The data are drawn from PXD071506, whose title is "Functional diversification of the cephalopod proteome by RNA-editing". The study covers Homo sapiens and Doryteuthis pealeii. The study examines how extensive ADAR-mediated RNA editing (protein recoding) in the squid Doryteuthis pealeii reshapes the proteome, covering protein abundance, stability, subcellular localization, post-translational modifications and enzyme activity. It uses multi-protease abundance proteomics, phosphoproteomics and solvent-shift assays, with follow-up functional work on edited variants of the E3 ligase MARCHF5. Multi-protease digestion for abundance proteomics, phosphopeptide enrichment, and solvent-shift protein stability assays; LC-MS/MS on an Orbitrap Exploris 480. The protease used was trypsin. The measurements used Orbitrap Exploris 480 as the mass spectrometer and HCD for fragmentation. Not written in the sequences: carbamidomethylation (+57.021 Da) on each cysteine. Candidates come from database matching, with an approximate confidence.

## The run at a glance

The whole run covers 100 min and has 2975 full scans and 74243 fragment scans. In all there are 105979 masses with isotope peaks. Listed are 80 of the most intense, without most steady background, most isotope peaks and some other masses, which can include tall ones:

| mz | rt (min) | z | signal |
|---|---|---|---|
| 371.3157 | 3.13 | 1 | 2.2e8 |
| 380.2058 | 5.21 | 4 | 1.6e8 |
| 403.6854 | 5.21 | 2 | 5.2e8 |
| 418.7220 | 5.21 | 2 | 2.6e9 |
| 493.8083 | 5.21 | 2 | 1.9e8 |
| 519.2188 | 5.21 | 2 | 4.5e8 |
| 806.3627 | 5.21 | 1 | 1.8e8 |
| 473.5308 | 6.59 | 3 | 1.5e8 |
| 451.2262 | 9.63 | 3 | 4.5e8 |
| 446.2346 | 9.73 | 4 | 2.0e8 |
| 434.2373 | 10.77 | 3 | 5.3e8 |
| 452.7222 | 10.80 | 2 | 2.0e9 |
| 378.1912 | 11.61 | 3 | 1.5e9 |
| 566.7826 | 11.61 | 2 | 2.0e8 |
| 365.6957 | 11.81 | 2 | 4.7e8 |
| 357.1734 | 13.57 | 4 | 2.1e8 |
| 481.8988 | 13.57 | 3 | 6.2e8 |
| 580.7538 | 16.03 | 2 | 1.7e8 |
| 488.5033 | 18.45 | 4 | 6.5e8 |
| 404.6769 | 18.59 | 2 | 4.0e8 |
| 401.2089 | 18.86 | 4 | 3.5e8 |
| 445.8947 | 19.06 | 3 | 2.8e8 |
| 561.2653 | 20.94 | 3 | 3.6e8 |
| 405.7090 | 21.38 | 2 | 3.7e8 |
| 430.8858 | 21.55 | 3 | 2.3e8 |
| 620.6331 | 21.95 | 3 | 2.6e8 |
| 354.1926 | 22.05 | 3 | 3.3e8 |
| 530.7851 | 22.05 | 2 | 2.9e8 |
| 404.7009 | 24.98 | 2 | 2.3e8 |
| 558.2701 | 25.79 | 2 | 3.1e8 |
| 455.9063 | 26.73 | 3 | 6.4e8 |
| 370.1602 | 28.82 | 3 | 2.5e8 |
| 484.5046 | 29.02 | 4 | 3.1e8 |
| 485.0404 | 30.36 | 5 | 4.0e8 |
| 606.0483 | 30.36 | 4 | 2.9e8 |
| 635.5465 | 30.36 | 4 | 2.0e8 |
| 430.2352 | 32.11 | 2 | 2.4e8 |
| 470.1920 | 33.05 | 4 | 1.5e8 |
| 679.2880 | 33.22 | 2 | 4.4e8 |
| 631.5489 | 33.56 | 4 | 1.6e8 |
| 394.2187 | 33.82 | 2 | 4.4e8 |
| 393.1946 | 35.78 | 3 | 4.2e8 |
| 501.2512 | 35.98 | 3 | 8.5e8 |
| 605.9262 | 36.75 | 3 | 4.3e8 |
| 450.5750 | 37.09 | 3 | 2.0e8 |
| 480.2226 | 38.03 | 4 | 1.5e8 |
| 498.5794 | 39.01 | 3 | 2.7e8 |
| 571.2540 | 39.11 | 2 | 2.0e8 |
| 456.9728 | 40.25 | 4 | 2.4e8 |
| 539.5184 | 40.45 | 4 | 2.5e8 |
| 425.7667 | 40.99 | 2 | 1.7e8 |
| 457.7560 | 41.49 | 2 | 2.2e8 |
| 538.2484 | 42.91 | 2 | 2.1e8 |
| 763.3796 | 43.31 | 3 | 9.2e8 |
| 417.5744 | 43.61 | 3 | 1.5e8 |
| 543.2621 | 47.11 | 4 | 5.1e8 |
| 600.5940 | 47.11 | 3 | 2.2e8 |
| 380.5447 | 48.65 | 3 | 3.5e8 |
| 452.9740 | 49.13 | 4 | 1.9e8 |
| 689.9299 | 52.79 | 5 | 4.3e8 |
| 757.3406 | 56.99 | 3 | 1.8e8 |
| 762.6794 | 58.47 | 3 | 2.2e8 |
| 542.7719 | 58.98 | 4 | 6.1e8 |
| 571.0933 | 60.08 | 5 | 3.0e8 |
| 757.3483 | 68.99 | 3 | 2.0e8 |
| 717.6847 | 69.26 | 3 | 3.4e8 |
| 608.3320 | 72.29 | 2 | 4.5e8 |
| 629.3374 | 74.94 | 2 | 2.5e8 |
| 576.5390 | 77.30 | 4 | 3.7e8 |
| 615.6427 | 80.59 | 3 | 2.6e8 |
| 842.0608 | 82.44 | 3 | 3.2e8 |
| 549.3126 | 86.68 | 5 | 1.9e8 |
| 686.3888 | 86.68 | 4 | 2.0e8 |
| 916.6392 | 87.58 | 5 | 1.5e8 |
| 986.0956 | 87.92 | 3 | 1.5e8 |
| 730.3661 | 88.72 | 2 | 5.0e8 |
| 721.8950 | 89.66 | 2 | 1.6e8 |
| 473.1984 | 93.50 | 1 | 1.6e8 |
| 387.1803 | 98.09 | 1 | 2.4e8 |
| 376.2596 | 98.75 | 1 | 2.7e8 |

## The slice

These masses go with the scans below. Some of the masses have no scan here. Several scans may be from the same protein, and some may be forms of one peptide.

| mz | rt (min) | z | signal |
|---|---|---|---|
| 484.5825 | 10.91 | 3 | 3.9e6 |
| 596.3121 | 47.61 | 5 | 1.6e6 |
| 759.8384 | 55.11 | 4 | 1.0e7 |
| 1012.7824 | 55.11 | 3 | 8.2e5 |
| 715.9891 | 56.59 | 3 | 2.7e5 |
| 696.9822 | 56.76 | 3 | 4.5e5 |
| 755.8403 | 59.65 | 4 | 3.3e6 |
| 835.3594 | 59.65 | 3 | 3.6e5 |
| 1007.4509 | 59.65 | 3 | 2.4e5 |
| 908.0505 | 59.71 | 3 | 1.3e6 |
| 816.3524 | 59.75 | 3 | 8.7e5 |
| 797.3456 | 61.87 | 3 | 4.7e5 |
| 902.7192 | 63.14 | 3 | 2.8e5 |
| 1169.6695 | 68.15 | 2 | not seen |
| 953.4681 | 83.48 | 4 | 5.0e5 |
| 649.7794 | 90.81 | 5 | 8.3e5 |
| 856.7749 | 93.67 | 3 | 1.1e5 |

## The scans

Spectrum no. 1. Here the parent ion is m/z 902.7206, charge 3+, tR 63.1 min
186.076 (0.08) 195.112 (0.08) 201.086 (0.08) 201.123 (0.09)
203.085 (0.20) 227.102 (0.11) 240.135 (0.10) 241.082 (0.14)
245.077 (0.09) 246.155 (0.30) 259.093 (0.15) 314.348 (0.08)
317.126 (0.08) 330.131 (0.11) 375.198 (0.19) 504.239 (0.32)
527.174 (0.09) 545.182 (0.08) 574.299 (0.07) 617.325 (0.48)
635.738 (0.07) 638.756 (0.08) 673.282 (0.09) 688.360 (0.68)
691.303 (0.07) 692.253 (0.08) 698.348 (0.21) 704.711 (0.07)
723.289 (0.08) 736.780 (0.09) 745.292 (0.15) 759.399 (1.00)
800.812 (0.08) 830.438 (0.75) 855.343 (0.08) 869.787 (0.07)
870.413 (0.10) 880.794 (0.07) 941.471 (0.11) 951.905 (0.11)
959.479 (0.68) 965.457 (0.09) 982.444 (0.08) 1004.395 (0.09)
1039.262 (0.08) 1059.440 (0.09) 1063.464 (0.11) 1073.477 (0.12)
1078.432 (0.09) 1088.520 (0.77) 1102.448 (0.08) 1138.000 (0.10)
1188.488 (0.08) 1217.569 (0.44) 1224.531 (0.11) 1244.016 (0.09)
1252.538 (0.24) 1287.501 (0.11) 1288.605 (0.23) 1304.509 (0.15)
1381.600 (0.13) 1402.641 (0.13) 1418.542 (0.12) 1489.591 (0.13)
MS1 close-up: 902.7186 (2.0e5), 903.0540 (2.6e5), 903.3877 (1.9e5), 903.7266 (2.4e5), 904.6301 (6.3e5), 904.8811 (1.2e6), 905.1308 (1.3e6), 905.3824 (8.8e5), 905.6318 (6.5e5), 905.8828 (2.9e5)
Leading candidate: AMGGDEGEKEGNENAEEEAAAIEEAR
Match probability: 0.99
Source protein: Complexin (cpx, Q95PA1, Doryteuthis pealeii)
Peak annotations:
m/z 759.399: y7
m/z 1088.520: y10
m/z 830.438: y8
m/z 959.479: y9
m/z 688.360: y6
m/z 617.325: y5
m/z 1217.569: y11
m/z 504.239: y4
m/z 246.155: y2
m/z 1252.538: y24^2+
m/z 1288.605: y12
m/z 203.085: b2
m/z 375.198: y3
m/z 259.093: internal EE
m/z 1304.509: b13
m/z 745.292: b15^2+
m/z 241.082: internal EE-H2O
m/z 1402.641: y13
m/z 1489.591: b15
m/z 1418.542: b14
m/z 1073.477: y20^2+
m/z 941.471: y9-H2O
m/z 330.131: internal AEE
m/z 1138.000: y21^2+
m/z 1244.016: y24-NH3^2+
m/z 736.780: b15-NH3^2+
m/z 245.077: internal DE
m/z 1004.395: b10
m/z 201.086: internal AE
m/z 317.126: b4
m/z 800.812: b16-H2O^2+

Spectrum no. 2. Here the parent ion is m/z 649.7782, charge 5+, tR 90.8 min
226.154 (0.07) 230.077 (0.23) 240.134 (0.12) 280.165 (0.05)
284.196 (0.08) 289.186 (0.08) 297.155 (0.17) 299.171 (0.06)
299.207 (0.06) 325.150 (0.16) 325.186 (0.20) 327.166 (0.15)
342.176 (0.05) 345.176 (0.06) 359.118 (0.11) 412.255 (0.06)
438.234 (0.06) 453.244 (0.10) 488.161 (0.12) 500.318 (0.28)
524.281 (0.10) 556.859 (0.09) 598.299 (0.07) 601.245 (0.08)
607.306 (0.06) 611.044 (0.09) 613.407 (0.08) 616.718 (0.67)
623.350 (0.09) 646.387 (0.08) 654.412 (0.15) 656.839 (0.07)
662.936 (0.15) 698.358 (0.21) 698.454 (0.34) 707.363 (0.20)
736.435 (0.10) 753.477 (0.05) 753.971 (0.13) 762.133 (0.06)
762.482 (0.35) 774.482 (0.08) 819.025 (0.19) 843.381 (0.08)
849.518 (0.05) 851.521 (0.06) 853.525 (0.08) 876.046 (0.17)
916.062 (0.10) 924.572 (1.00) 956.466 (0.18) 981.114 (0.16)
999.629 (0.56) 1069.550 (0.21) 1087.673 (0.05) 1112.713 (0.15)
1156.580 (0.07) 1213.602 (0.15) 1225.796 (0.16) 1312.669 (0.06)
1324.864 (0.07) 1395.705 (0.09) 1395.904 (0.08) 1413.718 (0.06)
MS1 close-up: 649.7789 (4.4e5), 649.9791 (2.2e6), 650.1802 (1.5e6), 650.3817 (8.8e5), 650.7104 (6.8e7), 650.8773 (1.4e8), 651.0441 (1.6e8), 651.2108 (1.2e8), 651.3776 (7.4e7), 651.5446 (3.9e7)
Leading candidate: NDEELNKLLGGVTIAQGGVLPNIQAVLLPKK at M+3
Match probability: 0.60
Source protein: Histone H2A type 1-A (H2AC1, Q96QV6, Homo sapiens) (or a close relative), if the peptide is right
Peak annotations:
m/z 230.077: b2
m/z 1069.550: b9
m/z 956.466: b8
m/z 488.161: b4
m/z 359.118: b3
m/z 601.245: b5
m/z 843.381: b7

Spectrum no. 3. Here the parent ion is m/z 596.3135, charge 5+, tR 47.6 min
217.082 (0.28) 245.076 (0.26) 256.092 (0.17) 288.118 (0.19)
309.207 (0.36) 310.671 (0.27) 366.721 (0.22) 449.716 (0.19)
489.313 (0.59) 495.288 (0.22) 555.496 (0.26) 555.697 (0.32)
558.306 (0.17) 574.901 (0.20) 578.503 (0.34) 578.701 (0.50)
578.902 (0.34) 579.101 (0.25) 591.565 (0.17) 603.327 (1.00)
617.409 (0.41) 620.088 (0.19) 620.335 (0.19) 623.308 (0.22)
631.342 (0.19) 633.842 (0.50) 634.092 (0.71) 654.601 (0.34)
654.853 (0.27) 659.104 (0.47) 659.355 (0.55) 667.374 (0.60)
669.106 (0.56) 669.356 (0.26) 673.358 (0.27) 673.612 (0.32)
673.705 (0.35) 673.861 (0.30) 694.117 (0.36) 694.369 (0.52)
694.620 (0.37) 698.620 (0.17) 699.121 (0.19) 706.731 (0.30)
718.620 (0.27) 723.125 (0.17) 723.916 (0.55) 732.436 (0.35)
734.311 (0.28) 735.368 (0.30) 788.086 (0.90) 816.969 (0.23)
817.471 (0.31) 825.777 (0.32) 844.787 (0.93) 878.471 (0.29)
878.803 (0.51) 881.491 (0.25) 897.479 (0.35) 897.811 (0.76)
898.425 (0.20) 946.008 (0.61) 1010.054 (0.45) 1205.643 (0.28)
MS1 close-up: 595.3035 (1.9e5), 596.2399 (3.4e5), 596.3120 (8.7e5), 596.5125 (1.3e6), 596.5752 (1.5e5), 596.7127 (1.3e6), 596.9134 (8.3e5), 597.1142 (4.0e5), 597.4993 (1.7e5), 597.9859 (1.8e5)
Leading candidate: unassigned

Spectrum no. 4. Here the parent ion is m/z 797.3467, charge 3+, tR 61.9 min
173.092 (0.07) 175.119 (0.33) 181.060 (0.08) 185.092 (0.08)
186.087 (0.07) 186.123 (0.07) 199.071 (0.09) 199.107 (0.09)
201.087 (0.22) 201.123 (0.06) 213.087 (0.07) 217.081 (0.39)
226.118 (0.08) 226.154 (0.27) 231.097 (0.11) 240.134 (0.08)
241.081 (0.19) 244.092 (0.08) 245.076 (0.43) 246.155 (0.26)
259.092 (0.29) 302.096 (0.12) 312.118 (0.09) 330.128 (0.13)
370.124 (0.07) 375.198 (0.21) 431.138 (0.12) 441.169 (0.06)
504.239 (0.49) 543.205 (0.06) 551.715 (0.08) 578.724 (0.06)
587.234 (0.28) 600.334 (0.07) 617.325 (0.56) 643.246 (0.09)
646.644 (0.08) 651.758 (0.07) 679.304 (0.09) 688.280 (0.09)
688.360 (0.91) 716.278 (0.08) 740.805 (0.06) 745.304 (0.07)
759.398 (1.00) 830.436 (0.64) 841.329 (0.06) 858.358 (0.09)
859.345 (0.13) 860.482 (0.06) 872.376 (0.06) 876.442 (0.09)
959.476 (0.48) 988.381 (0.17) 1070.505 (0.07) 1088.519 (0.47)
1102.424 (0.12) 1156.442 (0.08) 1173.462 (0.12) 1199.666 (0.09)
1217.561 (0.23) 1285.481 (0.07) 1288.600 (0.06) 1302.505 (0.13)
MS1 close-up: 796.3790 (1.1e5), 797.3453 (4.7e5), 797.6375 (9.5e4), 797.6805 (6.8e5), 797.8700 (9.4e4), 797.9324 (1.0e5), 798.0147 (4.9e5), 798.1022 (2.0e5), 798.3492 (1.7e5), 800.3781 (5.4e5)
Compared with scan 1, the neutral mass is about 316.12 Da lighter. Recurring here: scan 1's y5, y6, y7, y8, y9, y10, y11 and y12. Moved by the same mass, divided by the ion's charge: scan 1's b10 to 688.280 (b6 here), b13 to 988.381 (b9 here), b14 to 1102.424 (b10 here), b15 to 1173.462 (b11 here), b15^2+ to 587.234 (b11^2+ here).
Leading candidate: DEGEKEGNENAEEEAAAIEEAR
Match probability: 0.99
Source protein: Complexin (cpx, Q95PA1, Doryteuthis pealeii)
Peak annotations:
m/z 759.398: y7
m/z 688.360: y6
m/z 830.436: y8
m/z 617.325: y5
m/z 504.239: y4
m/z 959.476: y9
m/z 1088.519: y10
m/z 245.076: b2
m/z 217.081: a2
m/z 175.119: y1
m/z 259.092: internal EE
m/z 587.234: b11^2+
m/z 246.155: y2
m/z 1217.561: y11
m/z 201.087: internal AE
m/z 375.198: y3
m/z 241.081: internal EE-H2O
m/z 988.381: b9
m/z 859.345: b8
m/z 330.128: internal AEE
m/z 1302.505: b12
m/z 1102.424: b10
m/z 431.138: b4
m/z 1173.462: b11
m/z 302.096: b3
m/z 231.097: internal EE-CO
m/z 688.280: b6
m/z 643.246: b12-NH3^2+
m/z 312.118: internal AEE-H2O
m/z 244.092: internal NE
m/z 551.715: b10^2+
m/z 1156.442: b11-NH3
m/z 716.278: b13^2+
m/z 1285.481: b12-NH3
m/z 1070.505: y10-H2O
m/z 745.304: b7
m/z 173.092: internal AE-CO
m/z 651.758: b12^2+
m/z 186.087: internal NA
m/z 543.205: b10-NH3^2+
m/z 578.724: b11-NH3^2+
m/z 841.329: b8-H2O
m/z 1288.600: y12

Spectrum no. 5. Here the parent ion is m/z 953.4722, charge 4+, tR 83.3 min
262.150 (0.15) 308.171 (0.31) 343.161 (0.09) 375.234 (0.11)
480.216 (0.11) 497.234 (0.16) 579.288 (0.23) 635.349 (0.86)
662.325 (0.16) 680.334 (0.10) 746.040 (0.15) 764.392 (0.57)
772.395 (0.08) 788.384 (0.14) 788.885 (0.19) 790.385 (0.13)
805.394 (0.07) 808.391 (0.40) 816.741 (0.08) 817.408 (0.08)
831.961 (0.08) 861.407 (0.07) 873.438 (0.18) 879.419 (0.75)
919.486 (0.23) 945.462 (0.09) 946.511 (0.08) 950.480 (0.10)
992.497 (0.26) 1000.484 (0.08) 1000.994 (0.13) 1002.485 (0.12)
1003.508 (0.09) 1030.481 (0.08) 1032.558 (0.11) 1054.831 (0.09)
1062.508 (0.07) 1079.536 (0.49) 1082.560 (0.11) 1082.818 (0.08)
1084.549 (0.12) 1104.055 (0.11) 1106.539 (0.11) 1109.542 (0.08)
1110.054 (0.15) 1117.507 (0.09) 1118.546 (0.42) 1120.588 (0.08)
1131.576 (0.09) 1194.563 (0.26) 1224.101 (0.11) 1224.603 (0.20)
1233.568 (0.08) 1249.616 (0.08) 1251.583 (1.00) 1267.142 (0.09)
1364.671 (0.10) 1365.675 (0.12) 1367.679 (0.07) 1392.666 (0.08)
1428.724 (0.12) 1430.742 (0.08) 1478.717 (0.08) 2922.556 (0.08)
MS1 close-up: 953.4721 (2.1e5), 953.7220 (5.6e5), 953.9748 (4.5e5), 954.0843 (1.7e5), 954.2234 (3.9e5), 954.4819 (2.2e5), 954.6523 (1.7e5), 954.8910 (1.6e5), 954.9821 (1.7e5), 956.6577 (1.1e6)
Leading candidate: unknown

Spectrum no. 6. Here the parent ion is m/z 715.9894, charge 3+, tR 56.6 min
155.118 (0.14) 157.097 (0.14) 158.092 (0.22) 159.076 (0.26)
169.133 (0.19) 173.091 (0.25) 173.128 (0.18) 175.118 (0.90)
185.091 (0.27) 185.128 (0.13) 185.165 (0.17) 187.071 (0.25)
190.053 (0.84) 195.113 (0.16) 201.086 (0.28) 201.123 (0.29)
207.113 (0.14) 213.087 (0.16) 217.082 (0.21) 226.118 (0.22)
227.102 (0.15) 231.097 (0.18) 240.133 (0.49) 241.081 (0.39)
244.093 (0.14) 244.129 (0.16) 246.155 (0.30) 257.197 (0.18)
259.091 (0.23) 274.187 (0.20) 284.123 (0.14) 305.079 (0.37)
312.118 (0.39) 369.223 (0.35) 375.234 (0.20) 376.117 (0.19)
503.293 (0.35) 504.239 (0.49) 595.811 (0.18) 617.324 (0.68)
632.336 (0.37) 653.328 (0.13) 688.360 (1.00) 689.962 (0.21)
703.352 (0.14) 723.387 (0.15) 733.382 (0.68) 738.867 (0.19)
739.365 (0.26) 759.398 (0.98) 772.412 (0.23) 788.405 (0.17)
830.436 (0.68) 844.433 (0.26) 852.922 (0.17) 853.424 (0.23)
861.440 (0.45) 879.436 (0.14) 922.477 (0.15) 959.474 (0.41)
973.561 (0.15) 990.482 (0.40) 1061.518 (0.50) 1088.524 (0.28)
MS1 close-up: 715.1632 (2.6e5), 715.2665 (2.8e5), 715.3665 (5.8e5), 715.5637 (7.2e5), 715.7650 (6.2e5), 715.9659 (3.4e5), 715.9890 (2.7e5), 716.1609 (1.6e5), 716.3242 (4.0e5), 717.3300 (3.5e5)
Relative to scan 4, the neutral mass is about 244.07 Da lighter. Recurring here: that scan's y2, y4, y5, y6, y7, y8, y9 and y10. Shifted by that mass: that scan's b4 to 187.071 (b2 here).
Leading candidate: GEKEGNENAEEEAAAIEEAR
Match probability: 0.99
Source protein: Complexin (cpx, Q95PA1, Doryteuthis pealeii)
Peak annotations:
m/z 688.360: y6
m/z 759.398: y7
m/z 175.118: y1
m/z 830.436: y8
m/z 617.324: y5
m/z 504.239: y4
m/z 959.474: y9
m/z 246.155: y2
m/z 1088.524: y10
m/z 159.076: a2
m/z 187.071: b2
m/z 158.092: y1-NH3

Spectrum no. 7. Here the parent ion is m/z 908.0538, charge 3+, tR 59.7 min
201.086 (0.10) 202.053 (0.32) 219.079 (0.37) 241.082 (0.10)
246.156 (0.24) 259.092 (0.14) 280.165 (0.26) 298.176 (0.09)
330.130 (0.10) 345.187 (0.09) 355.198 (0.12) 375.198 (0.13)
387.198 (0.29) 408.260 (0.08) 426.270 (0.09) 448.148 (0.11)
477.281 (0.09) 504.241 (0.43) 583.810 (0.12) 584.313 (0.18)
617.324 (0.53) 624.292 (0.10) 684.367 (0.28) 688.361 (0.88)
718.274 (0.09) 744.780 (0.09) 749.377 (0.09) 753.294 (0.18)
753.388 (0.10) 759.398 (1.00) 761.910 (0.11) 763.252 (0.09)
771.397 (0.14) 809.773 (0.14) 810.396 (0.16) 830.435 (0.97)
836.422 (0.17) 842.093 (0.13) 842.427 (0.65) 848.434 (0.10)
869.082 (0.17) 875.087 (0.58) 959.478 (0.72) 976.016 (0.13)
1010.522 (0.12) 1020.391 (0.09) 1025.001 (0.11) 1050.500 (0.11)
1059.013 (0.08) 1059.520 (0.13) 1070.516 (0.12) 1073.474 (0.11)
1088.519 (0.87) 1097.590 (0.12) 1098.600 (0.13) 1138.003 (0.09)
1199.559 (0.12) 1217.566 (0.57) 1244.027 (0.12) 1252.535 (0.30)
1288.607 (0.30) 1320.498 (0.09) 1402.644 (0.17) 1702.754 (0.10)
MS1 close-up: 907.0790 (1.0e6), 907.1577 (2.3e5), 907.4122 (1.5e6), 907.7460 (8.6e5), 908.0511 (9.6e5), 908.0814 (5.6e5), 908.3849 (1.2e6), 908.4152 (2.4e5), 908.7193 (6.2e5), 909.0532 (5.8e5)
Against scan 1, the neutral mass is about 16.00 Da heavier. Recurring here: that scan's y9, y10, y11, y12, y13, y20^2+, y21^2+ and y24^2+. Shifted by that mass, divided by the ion's charge: scan 1's b2 to 219.079, b10 to 1020.391, b13 to 1320.498, b15^2+ to 753.294.
Leading candidate: AM[Oxidation]GGDEGEKEGNENAEEEAAAIEEAR
Match probability: 0.99
Source protein: Complexin (cpx, Q95PA1, Doryteuthis pealeii)
Peak annotations:
m/z 759.398: y7
m/z 830.435: y8
m/z 688.361: y6
m/z 1088.519: y10
m/z 959.478: y9
m/z 1217.566: y11
m/z 617.324: y5
m/z 504.241: y4
m/z 219.079: b2
m/z 1252.535: y24^2+
m/z 1288.607: y12
m/z 246.156: y2
m/z 753.294: b15^2+
m/z 1402.644: y13
m/z 259.092: internal EE
m/z 375.198: y3
m/z 1244.027: y24-NH3^2+
m/z 1199.559: y11-H2O
m/z 1070.516: y10-H2O
m/z 448.148: b5
m/z 1073.474: y20^2+
m/z 201.086: internal AE
m/z 241.082: internal EE-H2O
m/z 330.130: internal AEE
m/z 1702.754: y16
m/z 1320.498: b13
m/z 1138.003: y21^2+
m/z 763.252: b8
m/z 744.780: b15-NH3^2+
m/z 1020.391: b10

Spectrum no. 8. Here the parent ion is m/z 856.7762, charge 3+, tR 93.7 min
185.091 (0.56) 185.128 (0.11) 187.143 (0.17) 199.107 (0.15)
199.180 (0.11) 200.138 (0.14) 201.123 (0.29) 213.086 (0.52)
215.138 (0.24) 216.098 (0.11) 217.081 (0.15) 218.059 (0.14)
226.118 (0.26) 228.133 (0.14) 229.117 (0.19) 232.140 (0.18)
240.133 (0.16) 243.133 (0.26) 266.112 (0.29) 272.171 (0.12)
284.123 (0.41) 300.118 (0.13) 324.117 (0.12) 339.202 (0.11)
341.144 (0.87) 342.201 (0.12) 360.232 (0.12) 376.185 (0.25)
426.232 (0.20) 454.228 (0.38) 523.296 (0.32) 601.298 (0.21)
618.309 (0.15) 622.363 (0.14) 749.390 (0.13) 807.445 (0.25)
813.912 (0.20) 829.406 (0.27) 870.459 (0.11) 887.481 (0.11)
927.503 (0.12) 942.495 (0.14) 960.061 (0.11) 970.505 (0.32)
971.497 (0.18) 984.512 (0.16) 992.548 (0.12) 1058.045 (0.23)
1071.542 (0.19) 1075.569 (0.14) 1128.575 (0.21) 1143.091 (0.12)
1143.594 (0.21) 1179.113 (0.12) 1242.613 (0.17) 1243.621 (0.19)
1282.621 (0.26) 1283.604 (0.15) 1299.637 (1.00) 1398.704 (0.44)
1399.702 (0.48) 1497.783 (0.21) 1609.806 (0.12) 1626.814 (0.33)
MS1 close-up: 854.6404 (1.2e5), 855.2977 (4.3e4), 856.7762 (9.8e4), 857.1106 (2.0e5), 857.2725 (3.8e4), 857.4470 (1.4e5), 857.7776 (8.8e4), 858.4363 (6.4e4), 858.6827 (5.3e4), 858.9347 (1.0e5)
Leading candidate: DPAGIFELVEVVGNGTYGQVYKGR
Match probability: 0.95
Source protein: Misshapen-like kinase 1 (MINK1, Q8N4C8, Homo sapiens) (or a close relative)
Peak annotations:
m/z 1299.637: y12
m/z 341.144: b4
m/z 185.091: a2
m/z 213.086: b2
m/z 1399.702: y13 M+1
m/z 1398.704: y13
m/z 284.123: b3
m/z 454.228: b5
m/z 1626.814: y15
m/z 523.296: y4
m/z 970.505: y8
m/z 201.123: internal VE-CO
m/z 266.112: b3-H2O
m/z 226.118: internal PAG
m/z 243.133: internal EL
m/z 1282.621: y12-NH3
m/z 807.445: y7
m/z 215.138: internal EL-CO
m/z 1058.045: y19^2+
m/z 1128.575: y10
m/z 601.298: b6
m/z 1143.594: y21^2+ M+1
m/z 813.912: y15^2+
m/z 426.232: a5
m/z 229.117: internal VE
m/z 1243.621: y11 M+1
m/z 1071.542: b10
m/z 232.140: y2
m/z 1242.613: y11
m/z 984.512: y18^2+
m/z 228.133: internal QV
m/z 942.495: b9
m/z 200.138: internal QV-CO
m/z 622.363: y5
m/z 749.390: y14^2+
m/z 360.232: y3
m/z 1143.091: y21^2+
m/z 342.201: internal ELV
m/z 1609.806: y15-NH3
m/z 339.202: internal PAGI

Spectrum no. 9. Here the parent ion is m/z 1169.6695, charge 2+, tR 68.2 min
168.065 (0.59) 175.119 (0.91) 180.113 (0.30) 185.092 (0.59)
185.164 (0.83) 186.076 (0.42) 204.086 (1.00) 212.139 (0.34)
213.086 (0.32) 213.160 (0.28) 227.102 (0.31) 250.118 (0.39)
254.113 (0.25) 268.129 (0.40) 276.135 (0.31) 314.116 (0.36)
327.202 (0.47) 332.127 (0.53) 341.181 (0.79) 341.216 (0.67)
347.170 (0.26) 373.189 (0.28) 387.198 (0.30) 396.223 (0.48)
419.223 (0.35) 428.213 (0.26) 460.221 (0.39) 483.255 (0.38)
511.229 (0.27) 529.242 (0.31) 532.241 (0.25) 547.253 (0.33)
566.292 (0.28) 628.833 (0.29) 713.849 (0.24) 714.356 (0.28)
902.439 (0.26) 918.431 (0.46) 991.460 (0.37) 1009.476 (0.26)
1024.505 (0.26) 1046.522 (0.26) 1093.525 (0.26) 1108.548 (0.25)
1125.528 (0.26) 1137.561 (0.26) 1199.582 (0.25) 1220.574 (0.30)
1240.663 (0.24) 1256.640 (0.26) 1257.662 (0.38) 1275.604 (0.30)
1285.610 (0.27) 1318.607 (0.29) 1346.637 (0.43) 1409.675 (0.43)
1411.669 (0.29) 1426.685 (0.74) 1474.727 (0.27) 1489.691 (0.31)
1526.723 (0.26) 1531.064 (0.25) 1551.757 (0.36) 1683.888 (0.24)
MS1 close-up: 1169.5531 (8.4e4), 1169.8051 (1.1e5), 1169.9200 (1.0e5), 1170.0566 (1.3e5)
Leading candidate: no confident match

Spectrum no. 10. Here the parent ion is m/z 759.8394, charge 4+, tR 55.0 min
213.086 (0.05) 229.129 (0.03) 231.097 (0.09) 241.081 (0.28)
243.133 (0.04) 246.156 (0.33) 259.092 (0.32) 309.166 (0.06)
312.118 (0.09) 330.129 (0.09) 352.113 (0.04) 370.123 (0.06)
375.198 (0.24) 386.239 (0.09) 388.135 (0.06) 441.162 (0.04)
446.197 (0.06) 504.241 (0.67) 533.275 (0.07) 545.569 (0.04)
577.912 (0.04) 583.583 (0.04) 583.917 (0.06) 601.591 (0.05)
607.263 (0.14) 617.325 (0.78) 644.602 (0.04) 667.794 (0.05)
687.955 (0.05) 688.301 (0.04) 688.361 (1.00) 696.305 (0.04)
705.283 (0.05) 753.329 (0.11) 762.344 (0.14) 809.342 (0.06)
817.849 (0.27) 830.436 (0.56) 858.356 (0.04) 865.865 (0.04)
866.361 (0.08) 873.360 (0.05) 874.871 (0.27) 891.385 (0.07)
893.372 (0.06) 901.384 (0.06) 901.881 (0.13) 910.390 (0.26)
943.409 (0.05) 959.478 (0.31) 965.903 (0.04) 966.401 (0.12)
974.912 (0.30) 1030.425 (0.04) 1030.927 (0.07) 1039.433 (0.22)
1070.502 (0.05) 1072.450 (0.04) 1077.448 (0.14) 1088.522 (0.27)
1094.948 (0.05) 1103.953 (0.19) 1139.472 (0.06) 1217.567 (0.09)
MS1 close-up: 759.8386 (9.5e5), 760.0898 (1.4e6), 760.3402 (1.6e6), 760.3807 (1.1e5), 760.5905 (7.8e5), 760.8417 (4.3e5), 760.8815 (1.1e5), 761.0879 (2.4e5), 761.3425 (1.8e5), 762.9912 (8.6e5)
Relative to scan 7, this peptide measures about 314.19 Da heavier. The peaks in common include scan 7's y3, y4, y5, y6, y8, y9, y10 and y11. Shifted by that mass, divided by the ion's charge: scan 7's b2 to 533.275 (b5 here), b5 to 762.344 (b8 here), b8 to 1077.448 (b11 here), b15^2+ to 910.390 (b18^2+ here).
Leading candidate: SVKAM[Oxidation]GGDEGEKEGNENAEEEAAAIEEAR
Match probability: 0.99
Source protein: Complexin (cpx, Q95PA1, Doryteuthis pealeii)
Peak annotations:
m/z 688.361: y6
m/z 617.325: y5
m/z 504.241: y4
m/z 830.436: y8
m/z 246.156: y2
m/z 259.092: internal EE
m/z 959.478: y9
m/z 974.912: b19^2+
m/z 241.081: internal EE-H2O
m/z 874.871: b17^2+
m/z 1088.522: y10
m/z 817.849: b16^2+
m/z 910.390: b18^2+
m/z 375.198: y3
m/z 1039.433: b20^2+
m/z 1103.953: b21^2+
m/z 1077.448: b11
m/z 607.263: b18^3+
m/z 762.344: b8
m/z 901.881: b18-NH3^2+
m/z 966.401: b19-NH3^2+
m/z 753.329: b15^2+
m/z 1217.567: y11
m/z 330.129: internal AEE
m/z 386.239: b4
m/z 231.097: internal EE-CO
m/z 312.118: internal AEE-H2O
m/z 866.361: b17-NH3^2+
m/z 891.385: b9
m/z 533.275: b5
m/z 1030.927: b20-NH3^2+
m/z 370.123: internal EEE-H2O
m/z 1139.472: b22^2+
m/z 583.917: b17^3+ M+1
m/z 901.384: b18-H2O^2+
m/z 446.197: b9^2+
m/z 809.342: b16-NH3^2+
m/z 388.135: internal EEE
m/z 309.166: y5^2+
m/z 1070.502: y10-H2O
m/z 667.794: b13^2+
m/z 1094.948: b21-H2O^2+
m/z 865.865: b17-H2O^2+
m/z 1030.425: b20-H2O^2+
m/z 696.305: b14^2+
m/z 545.569: b16^3+
m/z 965.903: b19-H2O^2+
m/z 243.133: internal IE
m/z 583.583: b17^3+
m/z 229.129: y2-NH3

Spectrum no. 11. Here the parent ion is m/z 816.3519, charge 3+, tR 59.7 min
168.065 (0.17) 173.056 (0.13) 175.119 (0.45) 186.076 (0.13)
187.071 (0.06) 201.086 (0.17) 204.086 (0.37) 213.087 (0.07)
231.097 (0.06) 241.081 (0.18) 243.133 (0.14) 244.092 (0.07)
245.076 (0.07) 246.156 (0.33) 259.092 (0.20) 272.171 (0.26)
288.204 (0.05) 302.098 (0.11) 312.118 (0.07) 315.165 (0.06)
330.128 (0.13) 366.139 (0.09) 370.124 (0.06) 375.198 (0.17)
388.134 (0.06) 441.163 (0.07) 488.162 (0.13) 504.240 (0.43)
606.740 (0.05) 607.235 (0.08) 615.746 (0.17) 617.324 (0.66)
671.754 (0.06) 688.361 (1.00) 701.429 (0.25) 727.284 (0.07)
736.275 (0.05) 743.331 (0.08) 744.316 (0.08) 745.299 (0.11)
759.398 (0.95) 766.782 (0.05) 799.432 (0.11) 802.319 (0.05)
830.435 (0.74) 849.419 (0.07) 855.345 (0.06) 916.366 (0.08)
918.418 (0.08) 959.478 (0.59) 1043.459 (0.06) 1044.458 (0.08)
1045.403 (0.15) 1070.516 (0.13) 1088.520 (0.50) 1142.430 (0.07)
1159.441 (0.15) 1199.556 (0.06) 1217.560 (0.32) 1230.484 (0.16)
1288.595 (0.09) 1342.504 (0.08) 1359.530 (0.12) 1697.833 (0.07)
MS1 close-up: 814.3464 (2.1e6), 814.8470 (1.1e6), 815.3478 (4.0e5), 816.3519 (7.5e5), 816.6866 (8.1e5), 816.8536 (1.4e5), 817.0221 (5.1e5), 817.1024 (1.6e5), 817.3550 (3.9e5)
Relative to scan 4, the neutral mass is about 57.02 Da heavier. Shared peaks include scan 4's y5, y6, y7, y8, y9, y10, y11 and y12. Moved by the same mass: scan 4's b2 to 302.098 (b3 here), b4 to 488.162 (b5 here), b6 to 745.299 (b7 here), b7 to 802.319 (b8 here), b8 to 916.366 (b9 here).
Leading candidate: GDEGEKEGNENAEEEAAAIEEAR
Match probability: 0.99
Source protein: Complexin (cpx, Q95PA1, Doryteuthis pealeii)
Peak annotations:
m/z 688.361: y6
m/z 759.398: y7
m/z 830.435: y8
m/z 617.324: y5
m/z 959.478: y9
m/z 1088.520: y10
m/z 175.119: y1
m/z 504.240: y4
m/z 246.156: y2
m/z 1217.560: y11
m/z 259.092: internal EE
m/z 241.081: internal EE-H2O
m/z 615.746: b12^2+
m/z 375.198: y3
m/z 201.086: internal AE
m/z 1230.484: b12
m/z 1159.441: b11
m/z 1045.403: b10
m/z 243.133: internal IE
m/z 488.162: b5
m/z 1070.516: y10-H2O
m/z 173.056: b2
m/z 330.128: internal AEE
m/z 1359.530: b13
m/z 302.098: b3
m/z 745.299: b7
m/z 1288.595: y12
m/z 607.235: b12-NH3^2+
m/z 916.366: b9
m/z 1342.504: b13-NH3
m/z 727.284: b7-H2O
m/z 245.076: internal DE
m/z 312.118: internal AEE-H2O
m/z 1142.430: b11-NH3
m/z 244.092: internal NE
m/z 671.754: b13-NH3^2+
m/z 388.134: internal EEE
m/z 1199.556: y11-H2O
m/z 370.124: internal EEE-H2O
m/z 315.165: internal GEK
m/z 231.097: internal EE-CO
m/z 187.071: internal EG
m/z 802.319: b8
m/z 606.740: b12-H2O^2+
m/z 736.275: b14-NH3^2+

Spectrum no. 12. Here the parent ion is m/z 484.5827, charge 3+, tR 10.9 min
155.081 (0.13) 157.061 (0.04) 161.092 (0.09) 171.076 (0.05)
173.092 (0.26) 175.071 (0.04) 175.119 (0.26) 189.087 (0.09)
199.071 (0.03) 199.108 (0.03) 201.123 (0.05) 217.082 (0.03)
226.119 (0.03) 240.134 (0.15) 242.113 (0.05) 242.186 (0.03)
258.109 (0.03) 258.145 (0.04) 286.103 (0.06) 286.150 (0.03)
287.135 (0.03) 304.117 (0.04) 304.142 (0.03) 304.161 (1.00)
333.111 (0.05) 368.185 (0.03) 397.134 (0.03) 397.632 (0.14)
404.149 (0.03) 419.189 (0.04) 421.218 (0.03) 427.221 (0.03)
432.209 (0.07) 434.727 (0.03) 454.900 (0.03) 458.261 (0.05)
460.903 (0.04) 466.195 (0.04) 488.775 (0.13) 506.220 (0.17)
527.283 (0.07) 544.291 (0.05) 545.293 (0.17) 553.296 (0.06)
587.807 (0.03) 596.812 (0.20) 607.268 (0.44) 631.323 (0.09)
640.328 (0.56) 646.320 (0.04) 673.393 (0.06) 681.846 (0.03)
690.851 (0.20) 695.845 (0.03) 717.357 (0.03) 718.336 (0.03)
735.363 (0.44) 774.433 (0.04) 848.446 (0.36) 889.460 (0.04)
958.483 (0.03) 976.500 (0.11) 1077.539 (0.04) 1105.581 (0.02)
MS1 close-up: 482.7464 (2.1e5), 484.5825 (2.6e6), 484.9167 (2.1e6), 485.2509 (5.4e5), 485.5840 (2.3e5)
Leading candidate: none found

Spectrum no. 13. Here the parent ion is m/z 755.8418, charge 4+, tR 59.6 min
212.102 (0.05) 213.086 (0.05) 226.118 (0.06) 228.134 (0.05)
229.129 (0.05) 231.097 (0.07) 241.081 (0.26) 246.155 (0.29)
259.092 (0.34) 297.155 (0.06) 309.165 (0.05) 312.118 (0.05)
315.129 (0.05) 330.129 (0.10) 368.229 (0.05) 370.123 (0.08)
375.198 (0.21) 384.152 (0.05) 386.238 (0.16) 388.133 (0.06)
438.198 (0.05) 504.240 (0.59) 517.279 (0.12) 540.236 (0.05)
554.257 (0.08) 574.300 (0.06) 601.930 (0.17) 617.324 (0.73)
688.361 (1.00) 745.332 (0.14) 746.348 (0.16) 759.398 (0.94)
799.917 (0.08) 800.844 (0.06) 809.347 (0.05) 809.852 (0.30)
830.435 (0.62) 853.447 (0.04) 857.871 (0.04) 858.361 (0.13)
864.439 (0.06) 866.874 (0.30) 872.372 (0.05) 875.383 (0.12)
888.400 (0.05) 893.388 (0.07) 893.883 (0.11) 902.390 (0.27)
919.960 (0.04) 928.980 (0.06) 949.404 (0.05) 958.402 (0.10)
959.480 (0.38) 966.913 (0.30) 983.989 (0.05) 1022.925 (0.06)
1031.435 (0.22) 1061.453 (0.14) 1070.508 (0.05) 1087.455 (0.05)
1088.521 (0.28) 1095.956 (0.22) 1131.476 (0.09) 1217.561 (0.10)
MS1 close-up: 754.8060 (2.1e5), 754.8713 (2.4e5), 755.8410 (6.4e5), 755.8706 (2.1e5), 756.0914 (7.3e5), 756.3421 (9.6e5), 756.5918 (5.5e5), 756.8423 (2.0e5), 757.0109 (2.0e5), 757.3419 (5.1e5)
Against scan 10, the neutral mass is about 15.99 Da lighter. Recurring here: that scan's y4, y5, y5^2+, y6, y8, y9, y10 and y11. Shifted by that mass, divided by the ion's charge: that scan's b5 to 517.279, b8 to 746.348, b9 to 875.383, b9^2+ to 438.198, b11 to 1061.453.
Leading candidate: SVKAMGGDEGEKEGNENAEEEAAAIEEAR
Match probability: 0.99
Source protein: Complexin (cpx, Q95PA1, Doryteuthis pealeii)
Peak annotations:
m/z 688.361: y6
m/z 759.398: y7
m/z 617.324: y5
m/z 830.435: y8
m/z 504.240: y4
m/z 959.480: y9
m/z 259.092: internal EE
m/z 866.874: b17^2+
m/z 809.852: b16^2+
m/z 966.913: b19^2+
m/z 246.155: y2
m/z 1088.521: y10
m/z 902.390: b18^2+
m/z 241.081: internal EE-H2O
m/z 1095.956: b21^2+
m/z 1031.435: b20^2+
m/z 375.198: y3
m/z 601.930: b18^3+
m/z 746.348: b8
m/z 386.238: b4
m/z 745.332: b15^2+
m/z 1061.453: b11
m/z 858.361: b9-NH3
m/z 517.279: b5
m/z 875.383: b9
m/z 893.883: b18-NH3^2+
m/z 330.129: internal AEE
m/z 958.402: b19-NH3^2+
m/z 1217.561: y11
m/z 1131.476: b22^2+
m/z 370.123: internal EEE-H2O
m/z 893.388: b18-H2O^2+
m/z 231.097: internal EE-CO
m/z 574.300: b6
m/z 1022.925: b20-NH3^2+
m/z 388.133: internal EEE
m/z 800.844: b16-H2O^2+
m/z 309.165: y5^2+
m/z 540.236: b16^3+
m/z 1070.508: y10-H2O
m/z 312.118: internal AEE-H2O
m/z 438.198: b9^2+
m/z 229.129: y2-NH3
m/z 949.404: b28^3+
m/z 368.229: b4-H2O
m/z 315.129: internal ENA
m/z 857.871: b17-H2O^2+

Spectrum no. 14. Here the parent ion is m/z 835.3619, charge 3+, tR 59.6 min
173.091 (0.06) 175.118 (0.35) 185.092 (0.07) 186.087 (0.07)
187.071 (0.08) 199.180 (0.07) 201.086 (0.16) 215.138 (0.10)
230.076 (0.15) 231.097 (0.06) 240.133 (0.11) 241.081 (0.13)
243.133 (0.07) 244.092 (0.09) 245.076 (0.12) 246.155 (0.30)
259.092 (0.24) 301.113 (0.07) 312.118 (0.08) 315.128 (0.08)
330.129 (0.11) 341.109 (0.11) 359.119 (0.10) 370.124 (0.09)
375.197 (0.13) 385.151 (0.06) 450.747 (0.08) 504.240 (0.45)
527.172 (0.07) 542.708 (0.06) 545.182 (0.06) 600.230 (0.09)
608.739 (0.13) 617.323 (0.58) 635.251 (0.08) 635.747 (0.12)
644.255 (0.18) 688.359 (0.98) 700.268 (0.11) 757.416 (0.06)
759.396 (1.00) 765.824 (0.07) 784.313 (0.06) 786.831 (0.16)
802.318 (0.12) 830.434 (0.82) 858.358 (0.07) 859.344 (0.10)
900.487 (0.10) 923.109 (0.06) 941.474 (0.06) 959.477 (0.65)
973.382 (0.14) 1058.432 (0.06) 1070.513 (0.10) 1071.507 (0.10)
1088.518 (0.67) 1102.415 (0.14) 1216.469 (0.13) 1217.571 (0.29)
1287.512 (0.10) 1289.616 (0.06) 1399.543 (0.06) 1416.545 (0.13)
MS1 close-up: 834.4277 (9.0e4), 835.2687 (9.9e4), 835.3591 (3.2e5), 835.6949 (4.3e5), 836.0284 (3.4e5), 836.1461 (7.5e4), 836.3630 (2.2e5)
Compared with scan 11, the neutral mass is about 57.03 Da heavier. The peaks in common include that scan's y4, y5, y6, y7, y8, y9, y10 and y11. Shifted by that mass: scan 11's b3 to 359.119 (b4 here), b5 to 545.182 (b6 here), b7 to 802.318 (b8 here), b8 to 859.344 (b9 here), b9 to 973.382 (b10 here).
Leading candidate: GGDEGEKEGNENAEEEAAAIEEAR
Match probability: 0.99
Source protein: Complexin (cpx, Q95PA1, Doryteuthis pealeii)
Peak annotations:
m/z 759.396: y7
m/z 688.359: y6
m/z 830.434: y8
m/z 1088.518: y10
m/z 959.477: y9
m/z 617.323: y5
m/z 504.240: y4
m/z 175.118: y1
m/z 246.155: y2
m/z 1217.571: y11
m/z 259.092: internal EE
m/z 644.255: b13^2+
m/z 201.086: internal AE
m/z 230.076: b3
m/z 1102.415: b11
m/z 973.382: b10
m/z 608.739: b12^2+
m/z 375.197: y3
m/z 1416.545: b14
m/z 241.081: internal EE-H2O
m/z 1216.469: b12
m/z 245.076: internal DE
m/z 802.318: b8
m/z 635.747: b13-NH3^2+
m/z 700.268: b14-NH3^2+
m/z 330.129: internal AEE
m/z 341.109: b4-H2O
m/z 1287.512: b13
m/z 859.344: b9
m/z 1070.513: y10-H2O
m/z 215.138: internal IE-CO
m/z 359.119: b4
m/z 600.230: b12-NH3^2+
m/z 244.092: internal NE
m/z 315.128: internal ENA
m/z 635.251: b13-H2O^2+
m/z 312.118: internal AEE-H2O
m/z 187.071: internal EG
m/z 243.133: internal IE
m/z 301.113: internal EGN
m/z 186.087: internal NA
m/z 527.172: b6-H2O
m/z 545.182: b6
m/z 941.474: y9-H2O
m/z 231.097: internal EE-CO
m/z 784.313: b8-H2O
m/z 542.708: b11-H2O^2+
m/z 173.091: internal AE-CO

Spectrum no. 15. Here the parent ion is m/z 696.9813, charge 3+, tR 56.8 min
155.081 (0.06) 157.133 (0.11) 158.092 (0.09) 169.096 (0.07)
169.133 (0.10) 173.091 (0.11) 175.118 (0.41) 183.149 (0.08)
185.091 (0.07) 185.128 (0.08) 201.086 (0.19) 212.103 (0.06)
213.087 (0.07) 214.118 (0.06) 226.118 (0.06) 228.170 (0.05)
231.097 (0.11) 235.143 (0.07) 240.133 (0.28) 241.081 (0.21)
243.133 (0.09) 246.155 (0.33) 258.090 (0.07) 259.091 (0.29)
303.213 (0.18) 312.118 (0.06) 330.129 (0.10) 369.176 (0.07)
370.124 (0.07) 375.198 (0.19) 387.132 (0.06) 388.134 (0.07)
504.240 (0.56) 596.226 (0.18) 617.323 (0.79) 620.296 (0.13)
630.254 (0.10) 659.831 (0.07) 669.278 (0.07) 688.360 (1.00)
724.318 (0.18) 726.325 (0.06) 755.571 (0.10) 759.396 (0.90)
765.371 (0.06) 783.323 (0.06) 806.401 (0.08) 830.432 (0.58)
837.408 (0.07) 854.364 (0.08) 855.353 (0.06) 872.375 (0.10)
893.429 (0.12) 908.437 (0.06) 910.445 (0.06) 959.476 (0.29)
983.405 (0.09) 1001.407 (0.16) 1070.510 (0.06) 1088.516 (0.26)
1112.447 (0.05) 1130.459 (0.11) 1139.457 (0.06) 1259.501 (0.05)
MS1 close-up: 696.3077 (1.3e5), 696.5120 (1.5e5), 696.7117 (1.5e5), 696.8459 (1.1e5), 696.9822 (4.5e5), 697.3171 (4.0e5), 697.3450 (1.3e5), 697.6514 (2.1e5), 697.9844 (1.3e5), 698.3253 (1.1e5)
Compared with scan 6, this peptide measures about 57.02 Da lighter. Shared peaks include scan 6's y2, y4, y5, y6, y7, y8, y9 and y10.
Leading candidate: EKEGNENAEEEAAAIEEAR
Match probability: 0.99
Source protein: Complexin (cpx, Q95PA1, Doryteuthis pealeii)
Peak annotations:
m/z 688.360: y6
m/z 759.396: y7
m/z 617.323: y5
m/z 830.432: y8
m/z 504.240: y4
m/z 175.118: y1
m/z 246.155: y2
m/z 259.091: internal EE
m/z 959.476: y9
m/z 240.133: b2-H2O
m/z 1088.516: y10
m/z 241.081: internal EE-H2O
m/z 375.198: y3
m/z 201.086: internal AE
m/z 1001.407: b9
m/z 1130.459: b10
m/z 157.133: internal AI-CO
m/z 231.097: internal EE-CO
m/z 173.091: internal AE-CO
m/z 872.375: b8
m/z 330.129: internal AEE
m/z 630.254: b11^2+
m/z 158.092: y1-NH3
m/z 983.405: b9-H2O
m/z 243.133: internal IE
m/z 185.128: internal AI
m/z 854.364: b8-H2O
m/z 369.176: b3-H2O
m/z 370.124: internal EEE-H2O
m/z 185.091: b3-H2O^2+
m/z 388.134: internal EEE
m/z 669.278: b6-H2O
m/z 1070.510: y10-H2O
m/z 855.353: b8-NH3
m/z 312.118: internal AEE-H2O
m/z 783.323: b7-H2O
m/z 214.118: internal AAA
m/z 1259.501: b11
m/z 1112.447: b10-H2O

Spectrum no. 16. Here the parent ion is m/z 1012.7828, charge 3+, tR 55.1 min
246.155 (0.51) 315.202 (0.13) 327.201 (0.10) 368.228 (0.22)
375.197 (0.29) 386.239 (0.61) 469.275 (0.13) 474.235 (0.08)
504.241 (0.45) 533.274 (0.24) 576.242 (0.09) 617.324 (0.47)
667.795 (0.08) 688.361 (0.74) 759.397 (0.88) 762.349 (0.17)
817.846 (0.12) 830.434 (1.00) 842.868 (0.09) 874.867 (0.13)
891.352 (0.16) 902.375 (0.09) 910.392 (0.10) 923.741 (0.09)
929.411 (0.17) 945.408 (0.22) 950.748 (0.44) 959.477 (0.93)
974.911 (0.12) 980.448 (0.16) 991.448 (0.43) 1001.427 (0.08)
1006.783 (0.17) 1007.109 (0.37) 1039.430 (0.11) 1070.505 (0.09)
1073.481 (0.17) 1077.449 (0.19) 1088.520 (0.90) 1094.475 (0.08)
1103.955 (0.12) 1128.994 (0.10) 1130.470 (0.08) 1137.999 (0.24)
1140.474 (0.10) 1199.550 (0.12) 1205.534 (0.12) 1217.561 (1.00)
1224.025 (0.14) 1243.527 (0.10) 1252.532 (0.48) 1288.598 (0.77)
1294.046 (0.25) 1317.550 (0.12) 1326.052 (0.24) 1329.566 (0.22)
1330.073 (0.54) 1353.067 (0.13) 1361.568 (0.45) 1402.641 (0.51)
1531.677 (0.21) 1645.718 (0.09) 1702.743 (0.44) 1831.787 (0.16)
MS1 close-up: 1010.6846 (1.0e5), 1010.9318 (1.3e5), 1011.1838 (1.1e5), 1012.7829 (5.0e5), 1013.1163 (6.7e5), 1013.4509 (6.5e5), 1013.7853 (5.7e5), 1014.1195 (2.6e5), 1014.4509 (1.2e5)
Same neutral mass as scan 10, at another charge and at about the same time. The peaks in common include scan 10's y3, y4, y5, y6, y8, y9, y10 and y11.
Leading candidate: SVKAM[Oxidation]GGDEGEKEGNENAEEEAAAIEEAR
Match probability: 0.99
Source protein: Complexin (cpx, Q95PA1, Doryteuthis pealeii)
Peak annotations:
m/z 1217.561: y11
m/z 830.434: y8
m/z 959.477: y9
m/z 1088.520: y10
m/z 759.397: y7
m/z 1288.598: y12
m/z 688.361: y6
m/z 386.239: b4
m/z 1330.073: y26-CH4SO^2+ M+1
m/z 1402.641: y13
m/z 246.155: y2
m/z 1252.532: y24^2+
m/z 617.324: y5
m/z 504.241: y4
m/z 1361.568: y26^2+
m/z 1702.743: y16
m/z 950.748: y27^3+
m/z 991.448: p-CH4SO^3+
m/z 1007.109: p-NH3^3+
m/z 375.197: y3
m/z 1294.046: y25-CH4SO^2+
m/z 1326.052: y25^2+
m/z 1137.999: y21^2+
m/z 533.274: b5
m/z 368.228: b4-H2O
m/z 1329.566: y26-CH4SO^2+
m/z 1531.677: y14
m/z 1077.449: b11
m/z 1073.481: y20^2+
m/z 762.349: b8
m/z 1006.783: p-H2O^3+
m/z 1831.787: y17
m/z 980.448: y18^2+
m/z 1224.025: y23^2+
m/z 469.275: b5-CH4SO
m/z 1353.067: y26-NH3^2+
m/z 315.202: b3
m/z 874.867: b17^2+
m/z 817.846: b16^2+
m/z 1317.550: b13-NH3
m/z 1103.955: b21^2+
m/z 974.911: b19^2+
m/z 1199.550: y11-H2O
m/z 1205.534: b12
m/z 1039.430: b20^2+
m/z 1128.994: y21-H2O^2+
m/z 1243.527: y24-H2O^2+
m/z 327.201: internal AAAI
m/z 910.392: b18^2+
m/z 1645.718: y15
m/z 1070.505: y10-H2O
m/z 842.868: y16-H2O^2+
m/z 1130.470: b22-H2O^2+
m/z 667.795: b13^2+

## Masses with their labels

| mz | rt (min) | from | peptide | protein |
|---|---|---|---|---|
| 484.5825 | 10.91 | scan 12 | no label | - |
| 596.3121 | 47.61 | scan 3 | no label | - |
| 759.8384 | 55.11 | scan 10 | SVKAM[Oxidation]GGDEGEKEGNENAEEEAAAIEEAR | cpx |
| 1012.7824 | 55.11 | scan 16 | SVKAM[Oxidation]GGDEGEKEGNENAEEEAAAIEEAR | cpx |
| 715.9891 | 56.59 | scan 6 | GEKEGNENAEEEAAAIEEAR | cpx |
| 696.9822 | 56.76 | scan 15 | EKEGNENAEEEAAAIEEAR | cpx |
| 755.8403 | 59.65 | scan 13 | SVKAMGGDEGEKEGNENAEEEAAAIEEAR | cpx |
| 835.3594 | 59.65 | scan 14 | GGDEGEKEGNENAEEEAAAIEEAR | cpx |
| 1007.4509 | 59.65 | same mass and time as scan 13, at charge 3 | SVKAMGGDEGEKEGNENAEEEAAAIEEAR | cpx |
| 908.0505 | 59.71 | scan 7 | AM[Oxidation]GGDEGEKEGNENAEEEAAAIEEAR | cpx |
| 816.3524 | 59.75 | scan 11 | GDEGEKEGNENAEEEAAAIEEAR | cpx |
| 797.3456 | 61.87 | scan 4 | DEGEKEGNENAEEEAAAIEEAR | cpx |
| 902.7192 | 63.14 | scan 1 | AMGGDEGEKEGNENAEEEAAAIEEAR | cpx |
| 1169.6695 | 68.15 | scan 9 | no label | - |
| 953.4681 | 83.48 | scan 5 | no label | - |
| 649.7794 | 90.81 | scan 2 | NDEELNKLLGGVTIAQGGVLPNIQAVLLPKK at M+3 (uncertain) | H2AC1 (or a close relative), if the peptide is right |
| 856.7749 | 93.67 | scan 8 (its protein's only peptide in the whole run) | DPAGIFELVEVVGNGTYGQVYKGR | MINK1 (or a close relative) (rests on one peptide) |

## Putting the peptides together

- Scans 1, 4, 6, 7, 10, 11, 13, 14, 15 and 16: 7 peptides of Complexin (cpx, Q95PA1, Doryteuthis pealeii). These scans cover residues 16-44 of its 152 residues.